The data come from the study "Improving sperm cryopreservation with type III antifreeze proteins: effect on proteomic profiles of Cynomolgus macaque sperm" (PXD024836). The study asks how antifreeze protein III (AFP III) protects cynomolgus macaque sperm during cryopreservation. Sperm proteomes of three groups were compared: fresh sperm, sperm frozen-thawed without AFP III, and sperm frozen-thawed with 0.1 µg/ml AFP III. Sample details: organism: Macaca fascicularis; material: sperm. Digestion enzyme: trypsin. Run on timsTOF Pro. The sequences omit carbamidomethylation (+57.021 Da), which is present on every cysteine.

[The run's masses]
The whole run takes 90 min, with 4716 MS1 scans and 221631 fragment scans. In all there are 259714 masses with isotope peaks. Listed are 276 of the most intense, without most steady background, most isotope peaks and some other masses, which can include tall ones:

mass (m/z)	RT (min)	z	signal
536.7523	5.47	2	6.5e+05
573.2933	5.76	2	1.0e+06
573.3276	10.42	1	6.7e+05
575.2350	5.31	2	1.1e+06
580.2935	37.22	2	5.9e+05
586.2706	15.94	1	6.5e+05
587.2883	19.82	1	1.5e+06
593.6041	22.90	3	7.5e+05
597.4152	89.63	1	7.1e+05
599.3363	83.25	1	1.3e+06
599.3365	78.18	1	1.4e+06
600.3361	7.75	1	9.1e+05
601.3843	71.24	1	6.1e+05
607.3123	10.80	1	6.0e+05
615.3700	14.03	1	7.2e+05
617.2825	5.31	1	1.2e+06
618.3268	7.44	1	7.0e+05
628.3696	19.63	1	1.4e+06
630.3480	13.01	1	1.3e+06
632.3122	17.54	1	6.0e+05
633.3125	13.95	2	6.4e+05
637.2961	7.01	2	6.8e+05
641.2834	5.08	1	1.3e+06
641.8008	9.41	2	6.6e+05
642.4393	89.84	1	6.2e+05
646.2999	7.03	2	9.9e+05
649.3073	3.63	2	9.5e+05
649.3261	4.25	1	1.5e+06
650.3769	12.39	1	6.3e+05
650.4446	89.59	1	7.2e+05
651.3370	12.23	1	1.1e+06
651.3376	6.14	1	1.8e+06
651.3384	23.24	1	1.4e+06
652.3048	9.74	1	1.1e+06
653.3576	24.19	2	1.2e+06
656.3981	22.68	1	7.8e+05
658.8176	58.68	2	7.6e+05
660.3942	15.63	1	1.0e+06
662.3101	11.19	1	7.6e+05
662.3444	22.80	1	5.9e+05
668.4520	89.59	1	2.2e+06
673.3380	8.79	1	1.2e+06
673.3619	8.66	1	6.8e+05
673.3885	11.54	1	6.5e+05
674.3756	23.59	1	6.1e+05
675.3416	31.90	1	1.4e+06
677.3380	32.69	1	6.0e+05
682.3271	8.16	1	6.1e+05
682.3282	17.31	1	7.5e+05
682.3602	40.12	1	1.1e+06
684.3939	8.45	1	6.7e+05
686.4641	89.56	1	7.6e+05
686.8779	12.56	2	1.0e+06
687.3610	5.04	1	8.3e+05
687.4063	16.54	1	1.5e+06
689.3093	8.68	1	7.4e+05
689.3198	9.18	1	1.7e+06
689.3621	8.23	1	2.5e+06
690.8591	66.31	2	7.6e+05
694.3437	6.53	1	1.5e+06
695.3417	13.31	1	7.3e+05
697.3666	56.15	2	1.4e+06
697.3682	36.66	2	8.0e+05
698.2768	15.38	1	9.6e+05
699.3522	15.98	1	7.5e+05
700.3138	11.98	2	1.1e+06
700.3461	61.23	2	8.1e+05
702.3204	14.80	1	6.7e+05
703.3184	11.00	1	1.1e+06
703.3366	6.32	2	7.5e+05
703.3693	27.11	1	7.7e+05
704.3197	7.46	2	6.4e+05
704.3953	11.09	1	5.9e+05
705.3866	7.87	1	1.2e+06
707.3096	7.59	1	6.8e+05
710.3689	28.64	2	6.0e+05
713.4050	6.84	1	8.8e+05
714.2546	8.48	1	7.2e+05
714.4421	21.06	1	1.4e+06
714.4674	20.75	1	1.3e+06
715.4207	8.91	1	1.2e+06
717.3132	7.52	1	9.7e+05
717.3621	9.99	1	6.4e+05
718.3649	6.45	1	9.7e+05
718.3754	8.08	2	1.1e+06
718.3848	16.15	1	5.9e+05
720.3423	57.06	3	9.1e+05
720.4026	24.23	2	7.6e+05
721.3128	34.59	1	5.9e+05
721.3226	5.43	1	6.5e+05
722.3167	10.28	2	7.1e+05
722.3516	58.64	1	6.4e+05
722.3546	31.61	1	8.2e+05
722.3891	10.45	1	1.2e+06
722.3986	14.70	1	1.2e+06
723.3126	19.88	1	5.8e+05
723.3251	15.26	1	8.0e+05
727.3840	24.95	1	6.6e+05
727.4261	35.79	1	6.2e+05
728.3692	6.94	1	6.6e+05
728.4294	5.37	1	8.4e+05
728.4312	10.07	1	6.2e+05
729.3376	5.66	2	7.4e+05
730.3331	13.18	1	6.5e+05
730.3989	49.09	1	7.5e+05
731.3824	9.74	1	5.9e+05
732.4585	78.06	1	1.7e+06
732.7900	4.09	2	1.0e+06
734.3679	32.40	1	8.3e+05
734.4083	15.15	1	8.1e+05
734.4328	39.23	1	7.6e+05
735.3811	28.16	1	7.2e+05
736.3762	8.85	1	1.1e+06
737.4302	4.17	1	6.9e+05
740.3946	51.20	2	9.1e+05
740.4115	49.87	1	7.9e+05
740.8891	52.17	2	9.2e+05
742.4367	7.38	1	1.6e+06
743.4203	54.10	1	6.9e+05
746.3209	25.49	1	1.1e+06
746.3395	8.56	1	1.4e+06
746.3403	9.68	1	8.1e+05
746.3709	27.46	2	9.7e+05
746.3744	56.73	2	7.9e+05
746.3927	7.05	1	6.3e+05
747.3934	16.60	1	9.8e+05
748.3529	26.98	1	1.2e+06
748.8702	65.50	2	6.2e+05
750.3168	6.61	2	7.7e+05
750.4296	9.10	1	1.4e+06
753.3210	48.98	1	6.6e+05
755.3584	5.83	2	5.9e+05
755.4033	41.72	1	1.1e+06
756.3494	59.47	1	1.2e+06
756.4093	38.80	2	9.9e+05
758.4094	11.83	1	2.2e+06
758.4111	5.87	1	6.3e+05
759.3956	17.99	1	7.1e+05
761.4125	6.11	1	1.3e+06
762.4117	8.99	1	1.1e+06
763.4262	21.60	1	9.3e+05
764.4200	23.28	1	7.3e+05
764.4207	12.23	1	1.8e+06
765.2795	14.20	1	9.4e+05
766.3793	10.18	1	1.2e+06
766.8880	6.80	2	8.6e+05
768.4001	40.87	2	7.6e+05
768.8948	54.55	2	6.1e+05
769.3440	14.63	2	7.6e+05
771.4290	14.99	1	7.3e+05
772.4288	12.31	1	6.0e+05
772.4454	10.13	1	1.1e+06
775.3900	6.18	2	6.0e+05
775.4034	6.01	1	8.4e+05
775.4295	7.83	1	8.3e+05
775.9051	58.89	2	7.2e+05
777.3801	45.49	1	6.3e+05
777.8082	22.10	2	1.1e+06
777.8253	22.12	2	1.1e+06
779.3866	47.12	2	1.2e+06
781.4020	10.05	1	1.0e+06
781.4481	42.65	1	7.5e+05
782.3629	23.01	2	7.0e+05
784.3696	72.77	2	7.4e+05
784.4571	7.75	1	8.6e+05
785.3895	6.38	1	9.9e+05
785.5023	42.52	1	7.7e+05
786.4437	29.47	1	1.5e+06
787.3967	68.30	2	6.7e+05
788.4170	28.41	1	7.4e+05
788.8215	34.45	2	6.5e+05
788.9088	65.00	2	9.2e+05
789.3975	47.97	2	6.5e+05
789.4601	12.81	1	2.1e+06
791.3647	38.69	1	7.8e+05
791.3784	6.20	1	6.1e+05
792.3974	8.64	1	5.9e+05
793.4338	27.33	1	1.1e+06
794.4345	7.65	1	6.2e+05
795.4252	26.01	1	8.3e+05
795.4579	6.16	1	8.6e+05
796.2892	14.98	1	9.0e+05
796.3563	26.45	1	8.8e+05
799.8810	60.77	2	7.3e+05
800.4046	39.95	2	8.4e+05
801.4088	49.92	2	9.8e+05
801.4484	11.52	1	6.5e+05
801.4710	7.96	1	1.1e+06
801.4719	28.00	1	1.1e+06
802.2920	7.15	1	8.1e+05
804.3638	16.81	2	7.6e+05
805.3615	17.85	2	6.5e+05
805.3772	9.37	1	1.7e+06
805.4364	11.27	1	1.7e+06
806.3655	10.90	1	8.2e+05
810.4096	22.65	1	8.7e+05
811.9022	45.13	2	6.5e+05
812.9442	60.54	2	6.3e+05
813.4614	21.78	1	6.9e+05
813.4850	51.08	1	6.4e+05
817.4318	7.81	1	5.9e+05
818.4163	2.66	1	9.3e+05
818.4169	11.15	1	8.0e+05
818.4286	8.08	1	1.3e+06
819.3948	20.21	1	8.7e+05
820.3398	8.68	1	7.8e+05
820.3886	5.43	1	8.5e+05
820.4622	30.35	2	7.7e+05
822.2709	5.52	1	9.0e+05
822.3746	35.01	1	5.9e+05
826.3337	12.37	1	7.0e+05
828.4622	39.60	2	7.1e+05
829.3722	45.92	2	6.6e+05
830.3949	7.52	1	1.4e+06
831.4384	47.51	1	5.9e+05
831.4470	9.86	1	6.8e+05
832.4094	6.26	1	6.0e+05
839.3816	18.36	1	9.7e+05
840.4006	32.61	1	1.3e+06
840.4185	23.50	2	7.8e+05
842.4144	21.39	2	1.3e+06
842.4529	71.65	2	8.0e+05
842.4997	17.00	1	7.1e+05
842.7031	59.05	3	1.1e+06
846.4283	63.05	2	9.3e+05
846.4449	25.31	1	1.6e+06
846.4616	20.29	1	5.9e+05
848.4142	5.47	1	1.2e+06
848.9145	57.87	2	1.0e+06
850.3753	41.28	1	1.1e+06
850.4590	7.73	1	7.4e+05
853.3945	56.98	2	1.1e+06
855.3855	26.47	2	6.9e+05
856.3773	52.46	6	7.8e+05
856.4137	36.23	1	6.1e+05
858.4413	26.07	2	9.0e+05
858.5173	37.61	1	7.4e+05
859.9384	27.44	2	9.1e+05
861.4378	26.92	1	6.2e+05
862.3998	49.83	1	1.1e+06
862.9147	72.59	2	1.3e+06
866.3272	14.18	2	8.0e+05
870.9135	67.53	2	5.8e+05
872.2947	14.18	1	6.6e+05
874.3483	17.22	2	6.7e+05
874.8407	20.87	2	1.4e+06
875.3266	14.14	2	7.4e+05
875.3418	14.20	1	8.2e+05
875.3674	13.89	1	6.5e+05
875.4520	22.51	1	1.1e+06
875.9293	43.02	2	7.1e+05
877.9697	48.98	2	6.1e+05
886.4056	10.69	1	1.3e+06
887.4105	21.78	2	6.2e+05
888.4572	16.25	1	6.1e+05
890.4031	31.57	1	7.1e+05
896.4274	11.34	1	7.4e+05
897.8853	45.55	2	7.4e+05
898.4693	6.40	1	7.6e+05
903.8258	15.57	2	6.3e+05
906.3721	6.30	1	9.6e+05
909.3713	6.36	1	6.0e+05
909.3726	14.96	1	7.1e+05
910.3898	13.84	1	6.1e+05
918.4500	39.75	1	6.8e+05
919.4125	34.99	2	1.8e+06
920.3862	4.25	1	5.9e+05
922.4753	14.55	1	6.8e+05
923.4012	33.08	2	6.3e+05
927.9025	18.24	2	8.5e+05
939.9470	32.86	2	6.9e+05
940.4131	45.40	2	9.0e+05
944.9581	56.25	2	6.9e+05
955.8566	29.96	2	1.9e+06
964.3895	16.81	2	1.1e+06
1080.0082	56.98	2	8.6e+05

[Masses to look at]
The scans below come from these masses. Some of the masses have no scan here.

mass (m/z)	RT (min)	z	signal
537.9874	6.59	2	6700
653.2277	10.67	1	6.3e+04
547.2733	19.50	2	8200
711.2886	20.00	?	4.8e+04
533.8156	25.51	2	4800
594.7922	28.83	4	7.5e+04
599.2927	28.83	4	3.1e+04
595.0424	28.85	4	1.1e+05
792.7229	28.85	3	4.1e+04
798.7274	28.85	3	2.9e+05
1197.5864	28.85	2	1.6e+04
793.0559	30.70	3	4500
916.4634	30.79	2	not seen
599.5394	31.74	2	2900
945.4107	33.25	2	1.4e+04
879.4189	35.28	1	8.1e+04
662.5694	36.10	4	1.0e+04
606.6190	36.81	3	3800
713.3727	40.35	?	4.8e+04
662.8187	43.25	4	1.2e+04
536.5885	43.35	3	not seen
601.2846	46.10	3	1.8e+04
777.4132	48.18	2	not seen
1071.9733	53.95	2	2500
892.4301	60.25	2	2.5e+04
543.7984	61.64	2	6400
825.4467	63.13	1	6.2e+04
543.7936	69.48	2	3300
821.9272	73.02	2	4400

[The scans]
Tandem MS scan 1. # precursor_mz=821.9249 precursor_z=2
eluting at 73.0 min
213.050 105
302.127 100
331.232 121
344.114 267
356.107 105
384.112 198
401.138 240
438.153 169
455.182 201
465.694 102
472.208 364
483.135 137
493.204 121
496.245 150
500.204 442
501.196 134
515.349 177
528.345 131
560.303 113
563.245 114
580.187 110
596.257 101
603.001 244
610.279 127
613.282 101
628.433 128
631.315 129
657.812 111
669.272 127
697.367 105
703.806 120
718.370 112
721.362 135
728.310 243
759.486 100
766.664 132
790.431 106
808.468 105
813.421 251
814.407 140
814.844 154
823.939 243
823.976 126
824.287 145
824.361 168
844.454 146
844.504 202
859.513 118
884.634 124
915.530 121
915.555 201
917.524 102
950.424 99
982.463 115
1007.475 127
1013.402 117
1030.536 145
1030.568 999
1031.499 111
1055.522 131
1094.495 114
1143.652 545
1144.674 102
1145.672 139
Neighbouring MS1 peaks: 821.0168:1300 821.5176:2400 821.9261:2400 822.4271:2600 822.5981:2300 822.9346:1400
Peak labels: y3 331.232, b3 344.114, b4-NH3 384.112, b4 401.138, a5 472.208, b5 500.204, y5 515.349, b6-NH3 596.257, b6 613.282, y6 628.433, b7 728.310, p-NH3^2 813.421, y8 844.504, y9 915.530, y10 1030.568, y11 1143.652
Peptide matches:
  NNDGVIDASEIIAALK [98%]

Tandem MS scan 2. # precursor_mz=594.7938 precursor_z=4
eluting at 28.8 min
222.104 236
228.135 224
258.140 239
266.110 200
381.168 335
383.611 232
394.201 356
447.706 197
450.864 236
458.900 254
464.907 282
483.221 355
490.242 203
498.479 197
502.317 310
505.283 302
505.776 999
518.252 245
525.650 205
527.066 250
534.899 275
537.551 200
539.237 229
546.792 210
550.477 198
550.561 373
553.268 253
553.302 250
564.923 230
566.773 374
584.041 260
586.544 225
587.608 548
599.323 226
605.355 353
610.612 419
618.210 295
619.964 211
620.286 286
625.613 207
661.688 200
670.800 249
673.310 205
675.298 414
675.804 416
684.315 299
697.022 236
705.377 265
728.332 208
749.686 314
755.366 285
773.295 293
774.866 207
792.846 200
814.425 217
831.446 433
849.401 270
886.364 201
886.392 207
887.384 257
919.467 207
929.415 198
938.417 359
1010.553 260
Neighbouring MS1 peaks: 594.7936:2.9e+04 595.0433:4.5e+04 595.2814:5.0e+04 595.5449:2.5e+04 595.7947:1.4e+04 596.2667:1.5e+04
Peak labels: y2-H2O 258.140, y4 502.317, y9-H2O^2 505.283, y9-NH3^2 505.776, b4 539.237, y10-H2O^2 546.792, b16^3 587.608, y5-NH3 599.323, b17^3 625.613, b12^2 675.298, b12^2 iso1 675.804, y7-NH3 814.425, y7 831.446, b7 886.392, y17^2 919.467, b17-NH3^2 929.415, y9-NH3 1010.553
Peptide matches:
  LCQHFEAVHSGT[Dehydrated]PVTNNLLEK [20%]
  LCQHFEAVHS[Dehydrated]GTPVTNNLLEK [15%]
  LCQHFE[Dehydrated]AVHSGTPVTNNLLEK [5%]
The site of the modification is ambiguous.

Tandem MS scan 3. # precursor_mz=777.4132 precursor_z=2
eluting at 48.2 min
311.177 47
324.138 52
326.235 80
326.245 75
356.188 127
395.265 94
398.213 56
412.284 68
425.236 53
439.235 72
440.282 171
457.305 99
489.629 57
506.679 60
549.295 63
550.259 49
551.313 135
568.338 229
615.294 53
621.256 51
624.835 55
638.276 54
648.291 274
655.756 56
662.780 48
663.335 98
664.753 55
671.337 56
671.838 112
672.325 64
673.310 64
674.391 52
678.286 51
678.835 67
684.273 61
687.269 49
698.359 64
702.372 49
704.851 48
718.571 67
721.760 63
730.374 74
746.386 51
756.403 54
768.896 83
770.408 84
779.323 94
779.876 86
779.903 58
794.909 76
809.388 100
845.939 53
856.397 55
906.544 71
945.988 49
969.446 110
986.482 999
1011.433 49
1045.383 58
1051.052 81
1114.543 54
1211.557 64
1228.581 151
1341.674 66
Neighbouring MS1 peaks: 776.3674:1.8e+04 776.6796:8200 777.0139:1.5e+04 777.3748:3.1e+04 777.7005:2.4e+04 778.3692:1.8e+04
Peak labels: b3 326.245, internal-LNQ 356.188, b4 440.282, b5-NH3 551.313, b5 568.338, y5 648.291, y11^2 671.337, p-NH3^2 768.896, y8-NH3 969.446, y8 986.482, y9 1114.543, y10-NH3 1211.557, y10 1228.581, y11 1341.674
Peptide matches:
  LVLNQPLQSYHEL [90%]

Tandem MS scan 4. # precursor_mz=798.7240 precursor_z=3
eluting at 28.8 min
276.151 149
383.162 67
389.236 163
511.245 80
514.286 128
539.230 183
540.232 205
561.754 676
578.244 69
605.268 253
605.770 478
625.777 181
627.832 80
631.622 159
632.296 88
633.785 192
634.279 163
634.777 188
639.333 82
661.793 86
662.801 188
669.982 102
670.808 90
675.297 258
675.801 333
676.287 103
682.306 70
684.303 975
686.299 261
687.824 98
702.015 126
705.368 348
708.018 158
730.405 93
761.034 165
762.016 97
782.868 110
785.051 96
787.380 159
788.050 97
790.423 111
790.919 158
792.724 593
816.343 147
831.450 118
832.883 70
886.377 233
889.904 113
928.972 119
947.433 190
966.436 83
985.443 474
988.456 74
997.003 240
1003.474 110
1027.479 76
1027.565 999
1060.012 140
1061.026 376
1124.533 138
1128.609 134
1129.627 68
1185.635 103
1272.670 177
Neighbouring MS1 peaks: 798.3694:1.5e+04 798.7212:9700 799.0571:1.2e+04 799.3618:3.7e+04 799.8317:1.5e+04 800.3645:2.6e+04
Peak labels: y2 276.151, internal-HSGT 383.162, y3 389.236, y9^2 514.286, b4 539.230, b9^2 561.754, b10^2 605.268, y12-H2O^2 627.832, b11^2 633.785, b12-H2O^2 675.297, b12-NH3^2 675.801, b12^2 684.303, b5 686.299, y13^2 705.368, y6 730.405, y20^3 761.034, y15^2 790.423, y15^2 iso1 790.919, p-H2O^3 792.724, y7 831.450, b15^2 832.883, b7 886.377, b16^2 889.904, b8 985.443, y18^2 997.003, b18^2 1003.474, y9 1027.565, b19^2 1060.012, y19^2 1061.026, b20^2 1124.533, y10 1128.609, y11 1185.635, y12 1272.670
Peptide matches:
  LCQHFEAVHSGTPVTNNLLEK [99%]

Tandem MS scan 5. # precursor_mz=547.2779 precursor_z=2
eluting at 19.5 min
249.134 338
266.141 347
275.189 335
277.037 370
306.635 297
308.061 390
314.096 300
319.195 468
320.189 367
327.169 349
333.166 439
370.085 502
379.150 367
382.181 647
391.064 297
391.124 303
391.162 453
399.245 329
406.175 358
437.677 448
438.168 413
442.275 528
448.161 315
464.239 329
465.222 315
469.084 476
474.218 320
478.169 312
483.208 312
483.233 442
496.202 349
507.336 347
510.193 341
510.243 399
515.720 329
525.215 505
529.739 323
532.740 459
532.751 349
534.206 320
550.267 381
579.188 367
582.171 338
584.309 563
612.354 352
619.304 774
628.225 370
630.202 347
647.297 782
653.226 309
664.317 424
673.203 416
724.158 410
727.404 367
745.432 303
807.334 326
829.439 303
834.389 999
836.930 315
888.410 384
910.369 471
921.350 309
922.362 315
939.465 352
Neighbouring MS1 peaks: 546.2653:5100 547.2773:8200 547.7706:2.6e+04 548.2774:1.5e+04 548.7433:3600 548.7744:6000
Peak labels: none made
Peptide matches: none found

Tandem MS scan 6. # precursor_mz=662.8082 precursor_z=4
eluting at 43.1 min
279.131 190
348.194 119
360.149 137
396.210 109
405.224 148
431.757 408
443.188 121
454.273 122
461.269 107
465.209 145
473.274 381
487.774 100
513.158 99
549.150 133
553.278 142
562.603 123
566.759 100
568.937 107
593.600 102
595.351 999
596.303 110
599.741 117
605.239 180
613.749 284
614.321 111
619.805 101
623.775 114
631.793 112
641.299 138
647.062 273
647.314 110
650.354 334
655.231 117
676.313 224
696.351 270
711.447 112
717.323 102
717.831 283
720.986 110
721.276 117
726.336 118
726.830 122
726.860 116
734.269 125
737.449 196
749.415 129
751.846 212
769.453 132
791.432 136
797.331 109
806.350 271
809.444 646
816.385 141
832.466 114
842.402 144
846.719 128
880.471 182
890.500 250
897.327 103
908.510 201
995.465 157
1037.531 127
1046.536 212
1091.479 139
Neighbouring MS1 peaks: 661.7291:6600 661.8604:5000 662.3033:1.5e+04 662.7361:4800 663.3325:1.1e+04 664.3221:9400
Peak labels: none made
Peptide matches: no peptide assigned

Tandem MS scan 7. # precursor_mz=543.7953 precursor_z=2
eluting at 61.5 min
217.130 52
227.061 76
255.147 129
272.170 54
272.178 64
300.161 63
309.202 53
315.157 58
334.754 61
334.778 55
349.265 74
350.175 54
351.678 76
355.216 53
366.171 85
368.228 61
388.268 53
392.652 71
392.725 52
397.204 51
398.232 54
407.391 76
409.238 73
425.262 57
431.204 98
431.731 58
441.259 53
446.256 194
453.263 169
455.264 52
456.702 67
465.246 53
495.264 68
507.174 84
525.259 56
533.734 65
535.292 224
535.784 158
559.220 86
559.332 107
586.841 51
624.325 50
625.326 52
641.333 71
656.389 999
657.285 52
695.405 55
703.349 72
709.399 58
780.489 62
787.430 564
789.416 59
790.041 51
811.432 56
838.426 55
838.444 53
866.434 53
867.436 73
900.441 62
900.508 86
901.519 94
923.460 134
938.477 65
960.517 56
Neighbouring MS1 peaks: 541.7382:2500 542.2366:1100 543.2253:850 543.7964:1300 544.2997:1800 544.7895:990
Peak labels: a2 272.170, y3-H2O 315.157, b3 431.204, y4 446.256, internal-PLLE 453.263, internal-LMPL 455.264, y5 559.332, b5 641.333, y6 656.389, y7 787.430, y8 900.508, y8 iso1 901.519
Peptide matches:
  WLMPLLEGK [98%]

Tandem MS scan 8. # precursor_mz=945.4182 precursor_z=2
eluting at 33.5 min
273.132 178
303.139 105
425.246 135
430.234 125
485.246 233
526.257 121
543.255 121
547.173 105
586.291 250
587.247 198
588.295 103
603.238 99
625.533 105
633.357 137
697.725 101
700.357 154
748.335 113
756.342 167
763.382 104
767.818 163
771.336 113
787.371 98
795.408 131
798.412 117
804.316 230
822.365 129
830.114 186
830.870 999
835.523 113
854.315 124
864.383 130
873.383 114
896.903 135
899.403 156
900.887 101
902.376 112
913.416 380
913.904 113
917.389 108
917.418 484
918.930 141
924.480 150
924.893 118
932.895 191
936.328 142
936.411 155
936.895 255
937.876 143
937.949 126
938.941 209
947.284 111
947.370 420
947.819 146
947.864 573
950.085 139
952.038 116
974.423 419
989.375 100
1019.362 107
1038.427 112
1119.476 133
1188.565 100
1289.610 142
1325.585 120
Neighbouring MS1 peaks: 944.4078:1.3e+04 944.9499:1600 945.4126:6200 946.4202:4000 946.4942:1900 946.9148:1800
Peak labels: none made
Peptide matches: no reliable match

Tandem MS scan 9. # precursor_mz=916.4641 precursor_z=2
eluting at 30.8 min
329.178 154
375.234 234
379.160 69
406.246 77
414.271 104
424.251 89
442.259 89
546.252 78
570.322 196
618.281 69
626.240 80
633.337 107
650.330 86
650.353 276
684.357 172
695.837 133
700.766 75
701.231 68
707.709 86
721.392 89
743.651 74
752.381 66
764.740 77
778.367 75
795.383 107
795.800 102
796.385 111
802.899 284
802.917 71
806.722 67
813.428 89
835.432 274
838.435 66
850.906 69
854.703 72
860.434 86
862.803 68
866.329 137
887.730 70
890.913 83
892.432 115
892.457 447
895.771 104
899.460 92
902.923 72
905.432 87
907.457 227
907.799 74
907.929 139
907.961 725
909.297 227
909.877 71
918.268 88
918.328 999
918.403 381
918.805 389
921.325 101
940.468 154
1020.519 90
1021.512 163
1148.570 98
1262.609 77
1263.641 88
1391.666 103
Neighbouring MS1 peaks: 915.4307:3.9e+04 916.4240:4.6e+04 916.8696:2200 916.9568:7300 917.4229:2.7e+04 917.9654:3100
Peak labels: b3 329.178, y3 375.234, b4-H2O 424.251, b4 442.259, b5 570.322, y5-NH3 633.337, y5 650.353, b6 684.357, y12^2 695.837, y6 721.392, y13^2 752.381, b7-NH3 795.383, y14^2 802.917, y7 835.432, y15-H2O^2 850.906, y8 892.457, p-H2O^2 907.457, p-NH3^2 907.961, b8 940.468, y9 1020.519, y10 1148.570, y11 1262.609
Peptide matches:
  LNTLQNQQGNAFQSLR [99%]

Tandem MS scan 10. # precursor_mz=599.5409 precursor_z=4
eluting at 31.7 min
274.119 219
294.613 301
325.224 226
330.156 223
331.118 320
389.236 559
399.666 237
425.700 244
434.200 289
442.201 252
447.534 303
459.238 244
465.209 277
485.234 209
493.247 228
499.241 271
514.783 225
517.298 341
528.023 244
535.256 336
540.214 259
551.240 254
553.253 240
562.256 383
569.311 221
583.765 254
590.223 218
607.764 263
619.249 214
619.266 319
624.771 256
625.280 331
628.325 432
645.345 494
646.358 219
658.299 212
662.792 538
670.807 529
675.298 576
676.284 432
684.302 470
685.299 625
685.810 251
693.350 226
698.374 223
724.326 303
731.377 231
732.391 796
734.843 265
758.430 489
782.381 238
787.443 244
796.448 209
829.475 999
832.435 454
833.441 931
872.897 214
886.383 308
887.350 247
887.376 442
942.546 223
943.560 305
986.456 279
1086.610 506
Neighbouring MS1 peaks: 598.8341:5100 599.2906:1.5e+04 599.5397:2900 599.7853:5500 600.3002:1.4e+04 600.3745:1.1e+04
Peak labels: b2 274.119, y3 389.236, b6-NH3^2 399.666, y9^2 514.783, b9-NH3^2 553.253, b11-H2O^2 624.771, b11-NH3^2 625.280, y12-H2O^2 628.325, b12-H2O^2 675.298, b12^2 684.302, b13-NH3^2 724.326, y6 731.377, b14^2 782.381, y7 832.435, b7 886.383
Peptide matches:
  LCQHFEAVHSGTPVTNN[Deamidated]LLEK [20%]
  LCQHFEAVHSGTPVTN[Deamidated]NLLEK [15%]
The site of the modification is ambiguous.

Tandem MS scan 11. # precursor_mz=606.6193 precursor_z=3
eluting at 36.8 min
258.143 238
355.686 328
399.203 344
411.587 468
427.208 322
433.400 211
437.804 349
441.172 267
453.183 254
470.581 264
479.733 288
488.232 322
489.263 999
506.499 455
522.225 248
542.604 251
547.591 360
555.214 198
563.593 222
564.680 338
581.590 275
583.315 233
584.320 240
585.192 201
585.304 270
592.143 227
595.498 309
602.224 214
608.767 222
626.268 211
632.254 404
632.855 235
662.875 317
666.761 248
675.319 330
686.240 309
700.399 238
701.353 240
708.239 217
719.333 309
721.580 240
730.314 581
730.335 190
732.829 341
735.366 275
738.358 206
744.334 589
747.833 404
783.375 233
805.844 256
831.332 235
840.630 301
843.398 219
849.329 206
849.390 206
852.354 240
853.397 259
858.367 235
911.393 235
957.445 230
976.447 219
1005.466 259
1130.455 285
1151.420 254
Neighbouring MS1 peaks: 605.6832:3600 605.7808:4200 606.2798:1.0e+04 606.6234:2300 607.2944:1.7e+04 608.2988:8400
Peak labels: none made
Peptide matches: unknown

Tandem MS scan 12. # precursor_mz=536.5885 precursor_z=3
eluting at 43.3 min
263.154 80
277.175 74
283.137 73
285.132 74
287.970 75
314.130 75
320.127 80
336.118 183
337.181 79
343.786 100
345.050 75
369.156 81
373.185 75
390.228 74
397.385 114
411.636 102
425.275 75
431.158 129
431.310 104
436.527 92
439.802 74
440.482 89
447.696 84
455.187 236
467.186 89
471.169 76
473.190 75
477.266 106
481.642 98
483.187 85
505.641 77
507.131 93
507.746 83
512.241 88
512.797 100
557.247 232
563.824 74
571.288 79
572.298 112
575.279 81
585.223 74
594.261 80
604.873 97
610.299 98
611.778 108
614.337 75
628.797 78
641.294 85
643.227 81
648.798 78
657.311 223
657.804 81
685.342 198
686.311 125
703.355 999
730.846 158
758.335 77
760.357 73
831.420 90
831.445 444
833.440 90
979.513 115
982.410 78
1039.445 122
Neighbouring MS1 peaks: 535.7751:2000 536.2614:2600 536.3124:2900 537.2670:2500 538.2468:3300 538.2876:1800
Peak labels: internal-PES 314.130, y3 390.228, b4 467.186, b9-H2O^2 557.247, y9^2 571.288, y10^2 628.797, y11-NH3^2 648.798, y11^2 657.311, y6-H2O 685.342, y6 703.355, y12^2 730.846, y7 831.445
Peptide matches:
  FFGDYFKPESDKK [99%]

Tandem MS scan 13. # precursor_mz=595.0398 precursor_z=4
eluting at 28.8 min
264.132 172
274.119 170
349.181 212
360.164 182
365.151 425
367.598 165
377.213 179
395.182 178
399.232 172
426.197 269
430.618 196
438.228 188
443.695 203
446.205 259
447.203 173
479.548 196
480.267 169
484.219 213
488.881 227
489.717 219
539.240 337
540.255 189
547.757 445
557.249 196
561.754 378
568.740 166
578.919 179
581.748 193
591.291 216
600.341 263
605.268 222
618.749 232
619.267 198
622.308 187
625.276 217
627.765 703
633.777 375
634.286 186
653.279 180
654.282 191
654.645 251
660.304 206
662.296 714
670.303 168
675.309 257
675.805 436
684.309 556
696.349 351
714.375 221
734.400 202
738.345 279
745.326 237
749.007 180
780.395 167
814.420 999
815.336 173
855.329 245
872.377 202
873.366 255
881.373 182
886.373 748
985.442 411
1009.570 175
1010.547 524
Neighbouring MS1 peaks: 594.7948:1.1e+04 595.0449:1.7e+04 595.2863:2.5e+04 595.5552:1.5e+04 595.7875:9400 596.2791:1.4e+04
Peak labels: b2 274.119, internal-N[Ammonia-loss]NLL 438.228, b7^2 443.695, b8-H2O^2 484.219, b13^3 488.881, b4 539.240, b9^2 561.754, b10^2 605.268, internal-PVTN[Ammonia-loss]NL 622.308, b11-NH3^2 625.276, b11^2 633.777, b12-H2O^2 675.309, b12-NH3^2 675.805, b12^2 684.309, y6-NH3 696.349, y7 814.420, b6 815.336, b16-H2O^2 872.377, b7 886.373, b8 985.442, y9 1010.547
Peptide matches:
  LCQHFEAVHSGTPVTN[Ammonia-loss]NLLEK [35%]
  LCQHFEAVHSGTPVTNN[Ammonia-loss]LLEK [35%]
The site of the modification is ambiguous.

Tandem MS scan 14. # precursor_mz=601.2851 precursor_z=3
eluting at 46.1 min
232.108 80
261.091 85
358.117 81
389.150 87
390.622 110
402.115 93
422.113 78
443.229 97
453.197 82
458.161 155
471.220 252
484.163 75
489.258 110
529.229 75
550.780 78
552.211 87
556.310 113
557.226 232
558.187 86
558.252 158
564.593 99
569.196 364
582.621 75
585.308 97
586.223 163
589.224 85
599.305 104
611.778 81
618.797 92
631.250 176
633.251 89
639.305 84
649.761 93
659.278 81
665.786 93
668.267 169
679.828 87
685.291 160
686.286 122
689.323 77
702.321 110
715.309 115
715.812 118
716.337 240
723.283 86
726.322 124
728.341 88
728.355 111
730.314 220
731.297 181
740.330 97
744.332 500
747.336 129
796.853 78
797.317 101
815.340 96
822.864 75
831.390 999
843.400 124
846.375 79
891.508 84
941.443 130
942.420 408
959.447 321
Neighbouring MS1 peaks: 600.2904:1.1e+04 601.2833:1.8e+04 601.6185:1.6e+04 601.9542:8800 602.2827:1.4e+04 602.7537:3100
Peak labels: internal-MT[Dehydrated]QD 458.161, y8-H2O^2 471.220, y4 489.258, y5-H2O 599.305, internal-PLMEC 631.250, y11-NH3^2 665.786, a6 716.337, b6-H2O 726.322, internal-PLMECV 730.314, y12-NH3^2 731.297, b6 744.332, y7 831.390, b7 843.400, y8-H2O 941.443, y8-NH3 942.420, y8 959.447
Peptide matches:
  LPLMECVQMT[Dehydrated]QDVQK [35%]

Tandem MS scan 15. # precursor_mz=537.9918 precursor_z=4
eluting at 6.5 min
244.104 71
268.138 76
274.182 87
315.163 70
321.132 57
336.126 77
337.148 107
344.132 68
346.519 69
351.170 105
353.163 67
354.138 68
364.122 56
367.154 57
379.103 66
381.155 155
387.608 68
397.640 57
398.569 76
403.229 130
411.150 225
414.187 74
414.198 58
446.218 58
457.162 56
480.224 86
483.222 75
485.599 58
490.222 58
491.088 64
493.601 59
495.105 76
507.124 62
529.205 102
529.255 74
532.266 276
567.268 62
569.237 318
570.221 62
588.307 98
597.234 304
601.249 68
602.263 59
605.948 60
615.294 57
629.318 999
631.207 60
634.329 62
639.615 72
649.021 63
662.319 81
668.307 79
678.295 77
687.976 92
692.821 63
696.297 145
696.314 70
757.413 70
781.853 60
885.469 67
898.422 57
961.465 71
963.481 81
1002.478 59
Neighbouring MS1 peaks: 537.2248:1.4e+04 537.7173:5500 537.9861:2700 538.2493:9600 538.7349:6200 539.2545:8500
Peak labels: none made
Peptide matches: no peptide assigned

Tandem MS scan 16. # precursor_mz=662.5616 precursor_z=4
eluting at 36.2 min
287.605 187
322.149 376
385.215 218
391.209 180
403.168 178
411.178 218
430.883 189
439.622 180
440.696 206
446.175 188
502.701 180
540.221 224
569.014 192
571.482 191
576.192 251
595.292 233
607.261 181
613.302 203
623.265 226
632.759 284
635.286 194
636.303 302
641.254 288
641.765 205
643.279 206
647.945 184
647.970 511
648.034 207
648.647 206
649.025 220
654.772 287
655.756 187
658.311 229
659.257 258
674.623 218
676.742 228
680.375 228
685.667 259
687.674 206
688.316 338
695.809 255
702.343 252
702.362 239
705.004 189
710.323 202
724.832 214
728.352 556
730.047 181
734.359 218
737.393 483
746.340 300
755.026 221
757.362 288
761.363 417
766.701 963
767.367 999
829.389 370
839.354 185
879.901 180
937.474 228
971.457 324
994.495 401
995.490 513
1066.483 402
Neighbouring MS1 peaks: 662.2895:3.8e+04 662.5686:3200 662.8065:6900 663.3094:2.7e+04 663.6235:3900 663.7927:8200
Peak labels: a2 322.149, internal-LHC 411.178, b10^2 623.265, y13-H2O^2 636.303, y18^3 647.970, p-NH3^4 658.311, y6 680.375, y19^3 685.667, y21^3 728.352, y7 737.393, y15-H2O^2 757.362, y22^3 766.701, y9 937.474, y18^2 971.457, y10 994.495
Peptide matches:
  YWDAGLHCLELGHTGEAGPHATVR [90%]

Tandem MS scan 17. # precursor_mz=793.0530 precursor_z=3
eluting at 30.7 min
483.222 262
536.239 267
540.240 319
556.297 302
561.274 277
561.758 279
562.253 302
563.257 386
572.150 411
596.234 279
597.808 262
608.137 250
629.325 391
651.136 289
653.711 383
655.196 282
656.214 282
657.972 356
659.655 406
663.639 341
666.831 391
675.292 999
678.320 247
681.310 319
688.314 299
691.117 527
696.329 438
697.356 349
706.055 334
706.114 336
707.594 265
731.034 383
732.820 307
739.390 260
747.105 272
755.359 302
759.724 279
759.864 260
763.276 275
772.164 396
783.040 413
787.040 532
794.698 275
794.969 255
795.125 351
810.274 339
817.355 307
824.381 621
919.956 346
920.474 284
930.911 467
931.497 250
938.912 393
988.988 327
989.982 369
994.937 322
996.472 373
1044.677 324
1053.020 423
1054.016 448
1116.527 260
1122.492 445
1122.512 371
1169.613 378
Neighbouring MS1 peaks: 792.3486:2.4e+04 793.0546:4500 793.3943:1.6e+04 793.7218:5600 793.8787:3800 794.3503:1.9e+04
Peak labels: none made
Peptide matches: no confident match

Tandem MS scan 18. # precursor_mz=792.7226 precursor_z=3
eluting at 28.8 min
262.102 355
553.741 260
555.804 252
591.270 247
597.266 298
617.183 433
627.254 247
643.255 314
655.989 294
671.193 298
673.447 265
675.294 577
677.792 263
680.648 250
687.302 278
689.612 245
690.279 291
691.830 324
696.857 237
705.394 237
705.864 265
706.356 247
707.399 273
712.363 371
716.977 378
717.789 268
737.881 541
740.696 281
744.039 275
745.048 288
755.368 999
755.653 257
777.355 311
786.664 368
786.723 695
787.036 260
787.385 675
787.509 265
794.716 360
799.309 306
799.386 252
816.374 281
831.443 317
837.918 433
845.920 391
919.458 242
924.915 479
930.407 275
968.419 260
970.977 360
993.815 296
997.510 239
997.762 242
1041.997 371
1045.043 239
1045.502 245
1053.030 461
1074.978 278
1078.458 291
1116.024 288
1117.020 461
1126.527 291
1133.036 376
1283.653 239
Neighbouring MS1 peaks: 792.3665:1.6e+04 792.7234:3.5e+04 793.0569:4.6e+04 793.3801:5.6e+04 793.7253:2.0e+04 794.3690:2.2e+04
Peak labels: none made
Peptide matches: not identified

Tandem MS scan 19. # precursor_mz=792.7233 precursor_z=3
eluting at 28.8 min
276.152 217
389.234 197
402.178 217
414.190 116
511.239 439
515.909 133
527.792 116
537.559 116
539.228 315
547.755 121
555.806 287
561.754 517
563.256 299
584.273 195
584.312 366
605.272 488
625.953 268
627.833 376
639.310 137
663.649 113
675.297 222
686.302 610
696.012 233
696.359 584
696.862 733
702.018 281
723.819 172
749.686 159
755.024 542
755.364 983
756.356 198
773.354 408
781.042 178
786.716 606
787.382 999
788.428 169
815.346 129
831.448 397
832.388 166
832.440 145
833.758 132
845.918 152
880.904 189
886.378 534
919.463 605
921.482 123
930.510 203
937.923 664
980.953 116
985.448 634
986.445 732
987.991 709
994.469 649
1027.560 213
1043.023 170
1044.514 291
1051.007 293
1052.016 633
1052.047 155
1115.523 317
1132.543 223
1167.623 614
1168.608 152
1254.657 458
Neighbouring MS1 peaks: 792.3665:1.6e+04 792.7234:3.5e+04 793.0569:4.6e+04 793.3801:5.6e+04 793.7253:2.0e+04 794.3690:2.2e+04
Relative to scan 4, the neutral mass is about 18.00 Da lighter. Shared peaks include that scan's b7, b8, b9^2, b10^2, y2, y3, y7 and y9. Moved by the same mass, divided by the ion's charge: scan 4's b12^2 to 675.297, b16^2 to 880.904, b18^2 to 994.469, b19^2 to 1051.007, b20^2 to 1115.523.
Peak labels: y2 276.152, y3 389.234, b3 402.178, a4 511.239, b4 539.228, y10^2 555.806, b9^2 561.754, y11^2 584.312, b10^2 605.272, y12^2 627.833, b12^2 675.297, b5 686.302, y13^2 696.359, y13^2 iso1 696.862, b13^2 723.819, y20^3 755.024, y20^3 iso1 755.364, b14^2 773.354, p-H2O^3 786.716, b6 815.346, y7 831.448, y16^2 845.918, b16^2 880.904, b7 886.378, y17^2 919.463, y8 930.510, b17^2 937.923, b8 985.448, b8 iso1 986.445, y18^2 987.991, b18^2 994.469, y9 1027.560, y19-H2O^2 1043.023, b19^2 1051.007, y19^2 1052.016, b20^2 1115.523, y11 1167.623, y12 1254.657
Peptide matches:
  LCQHFEAVHSGT[Dehydrated]PVTNNLLEK [90%]

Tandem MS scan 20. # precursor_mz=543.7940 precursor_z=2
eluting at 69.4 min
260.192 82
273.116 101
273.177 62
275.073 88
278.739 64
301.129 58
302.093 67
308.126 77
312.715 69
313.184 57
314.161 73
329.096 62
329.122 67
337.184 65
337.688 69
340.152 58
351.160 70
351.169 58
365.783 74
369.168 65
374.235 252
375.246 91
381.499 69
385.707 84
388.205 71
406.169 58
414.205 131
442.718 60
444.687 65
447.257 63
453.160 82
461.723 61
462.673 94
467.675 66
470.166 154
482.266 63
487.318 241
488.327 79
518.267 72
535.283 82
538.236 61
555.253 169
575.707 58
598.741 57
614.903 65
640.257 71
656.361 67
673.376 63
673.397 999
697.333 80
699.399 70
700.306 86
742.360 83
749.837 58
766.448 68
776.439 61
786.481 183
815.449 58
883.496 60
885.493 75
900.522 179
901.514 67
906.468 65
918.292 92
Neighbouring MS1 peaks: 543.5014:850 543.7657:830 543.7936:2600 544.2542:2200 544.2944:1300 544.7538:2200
Peak labels: y2 260.192, a3 273.116, y4 374.235, y5 487.318, p-NH3^2 535.283, y6-NH3 656.361, y6 673.397, y7 786.481, y8-NH3 883.496, y8 900.522
Peptide matches:
  GENIWLGGIK [99%]

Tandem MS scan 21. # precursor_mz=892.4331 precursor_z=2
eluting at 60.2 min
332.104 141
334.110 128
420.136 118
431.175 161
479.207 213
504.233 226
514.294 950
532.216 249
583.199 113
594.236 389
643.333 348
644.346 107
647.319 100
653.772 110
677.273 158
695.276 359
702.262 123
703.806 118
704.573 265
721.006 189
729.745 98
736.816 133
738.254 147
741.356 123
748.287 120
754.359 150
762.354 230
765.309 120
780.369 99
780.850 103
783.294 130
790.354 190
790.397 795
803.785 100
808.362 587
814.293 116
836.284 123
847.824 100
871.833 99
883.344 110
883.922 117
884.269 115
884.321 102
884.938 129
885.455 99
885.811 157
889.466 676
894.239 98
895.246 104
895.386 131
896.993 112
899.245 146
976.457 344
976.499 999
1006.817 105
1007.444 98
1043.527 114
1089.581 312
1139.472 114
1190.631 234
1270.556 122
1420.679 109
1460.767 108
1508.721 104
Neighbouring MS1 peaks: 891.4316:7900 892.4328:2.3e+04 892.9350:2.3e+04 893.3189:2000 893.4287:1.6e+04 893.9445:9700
Peak labels: internal-DDT 332.104, internal-LSDD 431.175, b4 479.207, y4 514.294, b5 594.236, y5 643.333, b6-H2O 677.273, b6 695.276, y13^2 754.359, a7 780.369, b7-H2O 790.354, y6 790.397, b7 808.362, p-NH3^2 883.922, y7 889.466, b8 895.386, b9-H2O 976.457, y8 976.499, y9 1089.581, y10 1190.631, y12 1420.679
Peptide matches:
  YLSDDTISVFEPIER [99%]

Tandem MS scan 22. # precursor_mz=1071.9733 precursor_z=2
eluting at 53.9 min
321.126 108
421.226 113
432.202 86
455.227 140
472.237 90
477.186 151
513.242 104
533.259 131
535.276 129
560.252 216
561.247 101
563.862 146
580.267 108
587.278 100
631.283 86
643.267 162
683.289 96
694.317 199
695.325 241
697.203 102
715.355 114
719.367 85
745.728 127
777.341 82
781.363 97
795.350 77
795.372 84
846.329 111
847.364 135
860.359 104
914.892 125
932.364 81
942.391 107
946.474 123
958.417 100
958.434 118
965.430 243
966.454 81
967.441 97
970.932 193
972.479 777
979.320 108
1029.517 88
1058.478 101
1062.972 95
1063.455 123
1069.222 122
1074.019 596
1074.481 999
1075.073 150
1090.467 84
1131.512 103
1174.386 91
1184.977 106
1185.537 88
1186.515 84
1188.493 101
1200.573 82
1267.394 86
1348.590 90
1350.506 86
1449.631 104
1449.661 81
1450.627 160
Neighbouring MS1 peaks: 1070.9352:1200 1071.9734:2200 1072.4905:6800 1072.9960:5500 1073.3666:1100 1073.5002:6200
Peak labels: y3 432.202, b5-H2O 513.242, y5 560.252, b6 694.317, b7 795.372, b8 958.434, y16^2 970.932, p-H2O^2 1062.972, p-NH3^2 1063.455, y10 1185.537, y11 1348.590, y12 1449.661
Peptide matches:
  MALSQYTYGYEYLGACPR [90%]

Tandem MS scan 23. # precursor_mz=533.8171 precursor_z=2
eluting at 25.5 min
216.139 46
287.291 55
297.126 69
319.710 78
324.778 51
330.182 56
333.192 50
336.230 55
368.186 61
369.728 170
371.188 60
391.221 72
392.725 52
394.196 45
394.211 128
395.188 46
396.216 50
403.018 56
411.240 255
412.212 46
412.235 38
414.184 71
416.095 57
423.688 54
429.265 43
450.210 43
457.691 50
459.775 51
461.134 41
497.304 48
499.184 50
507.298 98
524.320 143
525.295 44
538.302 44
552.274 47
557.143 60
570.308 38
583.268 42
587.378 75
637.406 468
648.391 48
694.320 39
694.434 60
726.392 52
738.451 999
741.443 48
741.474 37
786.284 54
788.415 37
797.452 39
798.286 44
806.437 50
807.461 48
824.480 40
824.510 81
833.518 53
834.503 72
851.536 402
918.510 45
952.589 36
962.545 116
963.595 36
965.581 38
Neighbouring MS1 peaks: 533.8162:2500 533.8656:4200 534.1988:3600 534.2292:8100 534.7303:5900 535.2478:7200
Peak labels: y6^2 369.728, y3-NH3 394.211, y3 411.240, b4-H2O 412.212, internal-TLTL 429.265, y4-NH3 507.298, y4 524.320, b5-H2O 525.295, y5 637.406, y6 738.451, y7-H2O 833.518, y7-NH3 834.503, y7 851.536, y8 952.589
Peptide matches:
  NTLTLIHVR [99%]

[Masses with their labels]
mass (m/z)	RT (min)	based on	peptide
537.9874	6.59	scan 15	unassigned
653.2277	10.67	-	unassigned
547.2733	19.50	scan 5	unassigned
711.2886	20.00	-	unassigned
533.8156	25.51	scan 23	NTLTLIHVR
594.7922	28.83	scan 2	LCQHFEAVHSGT[Dehydrated]PVTNNLLEK (only a guess)
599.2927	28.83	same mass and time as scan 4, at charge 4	LCQHFEAVHSGTPVTNNLLEK
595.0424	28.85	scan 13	LCQHFEAVHSGTPVTN[Ammonia-loss]NLLEK (only a guess)
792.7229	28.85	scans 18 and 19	LCQHFEAVHSGT[Dehydrated]PVTNNLLEK
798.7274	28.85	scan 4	LCQHFEAVHSGTPVTNNLLEK
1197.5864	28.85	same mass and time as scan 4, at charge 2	LCQHFEAVHSGTPVTNNLLEK
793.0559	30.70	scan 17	unassigned
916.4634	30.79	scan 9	LNTLQNQQGNAFQSLR
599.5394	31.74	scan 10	LCQHFEAVHSGTPVTNN[Deamidated]LLEK (only a guess)
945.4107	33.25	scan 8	unassigned
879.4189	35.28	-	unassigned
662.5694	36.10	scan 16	YWDAGLHCLELGHTGEAGPHATVR
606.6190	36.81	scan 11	unassigned
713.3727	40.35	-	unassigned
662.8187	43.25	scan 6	unassigned
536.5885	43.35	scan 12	FFGDYFKPESDKK
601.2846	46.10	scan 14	LPLMECVQMT[Dehydrated]QDVQK (only a guess)
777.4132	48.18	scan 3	LVLNQPLQSYHEL
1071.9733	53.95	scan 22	MALSQYTYGYEYLGACPR
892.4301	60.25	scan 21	YLSDDTISVFEPIER
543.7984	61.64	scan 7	WLMPLLEGK
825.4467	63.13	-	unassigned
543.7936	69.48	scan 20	GENIWLGGIK
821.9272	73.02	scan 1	NNDGVIDASEIIAALK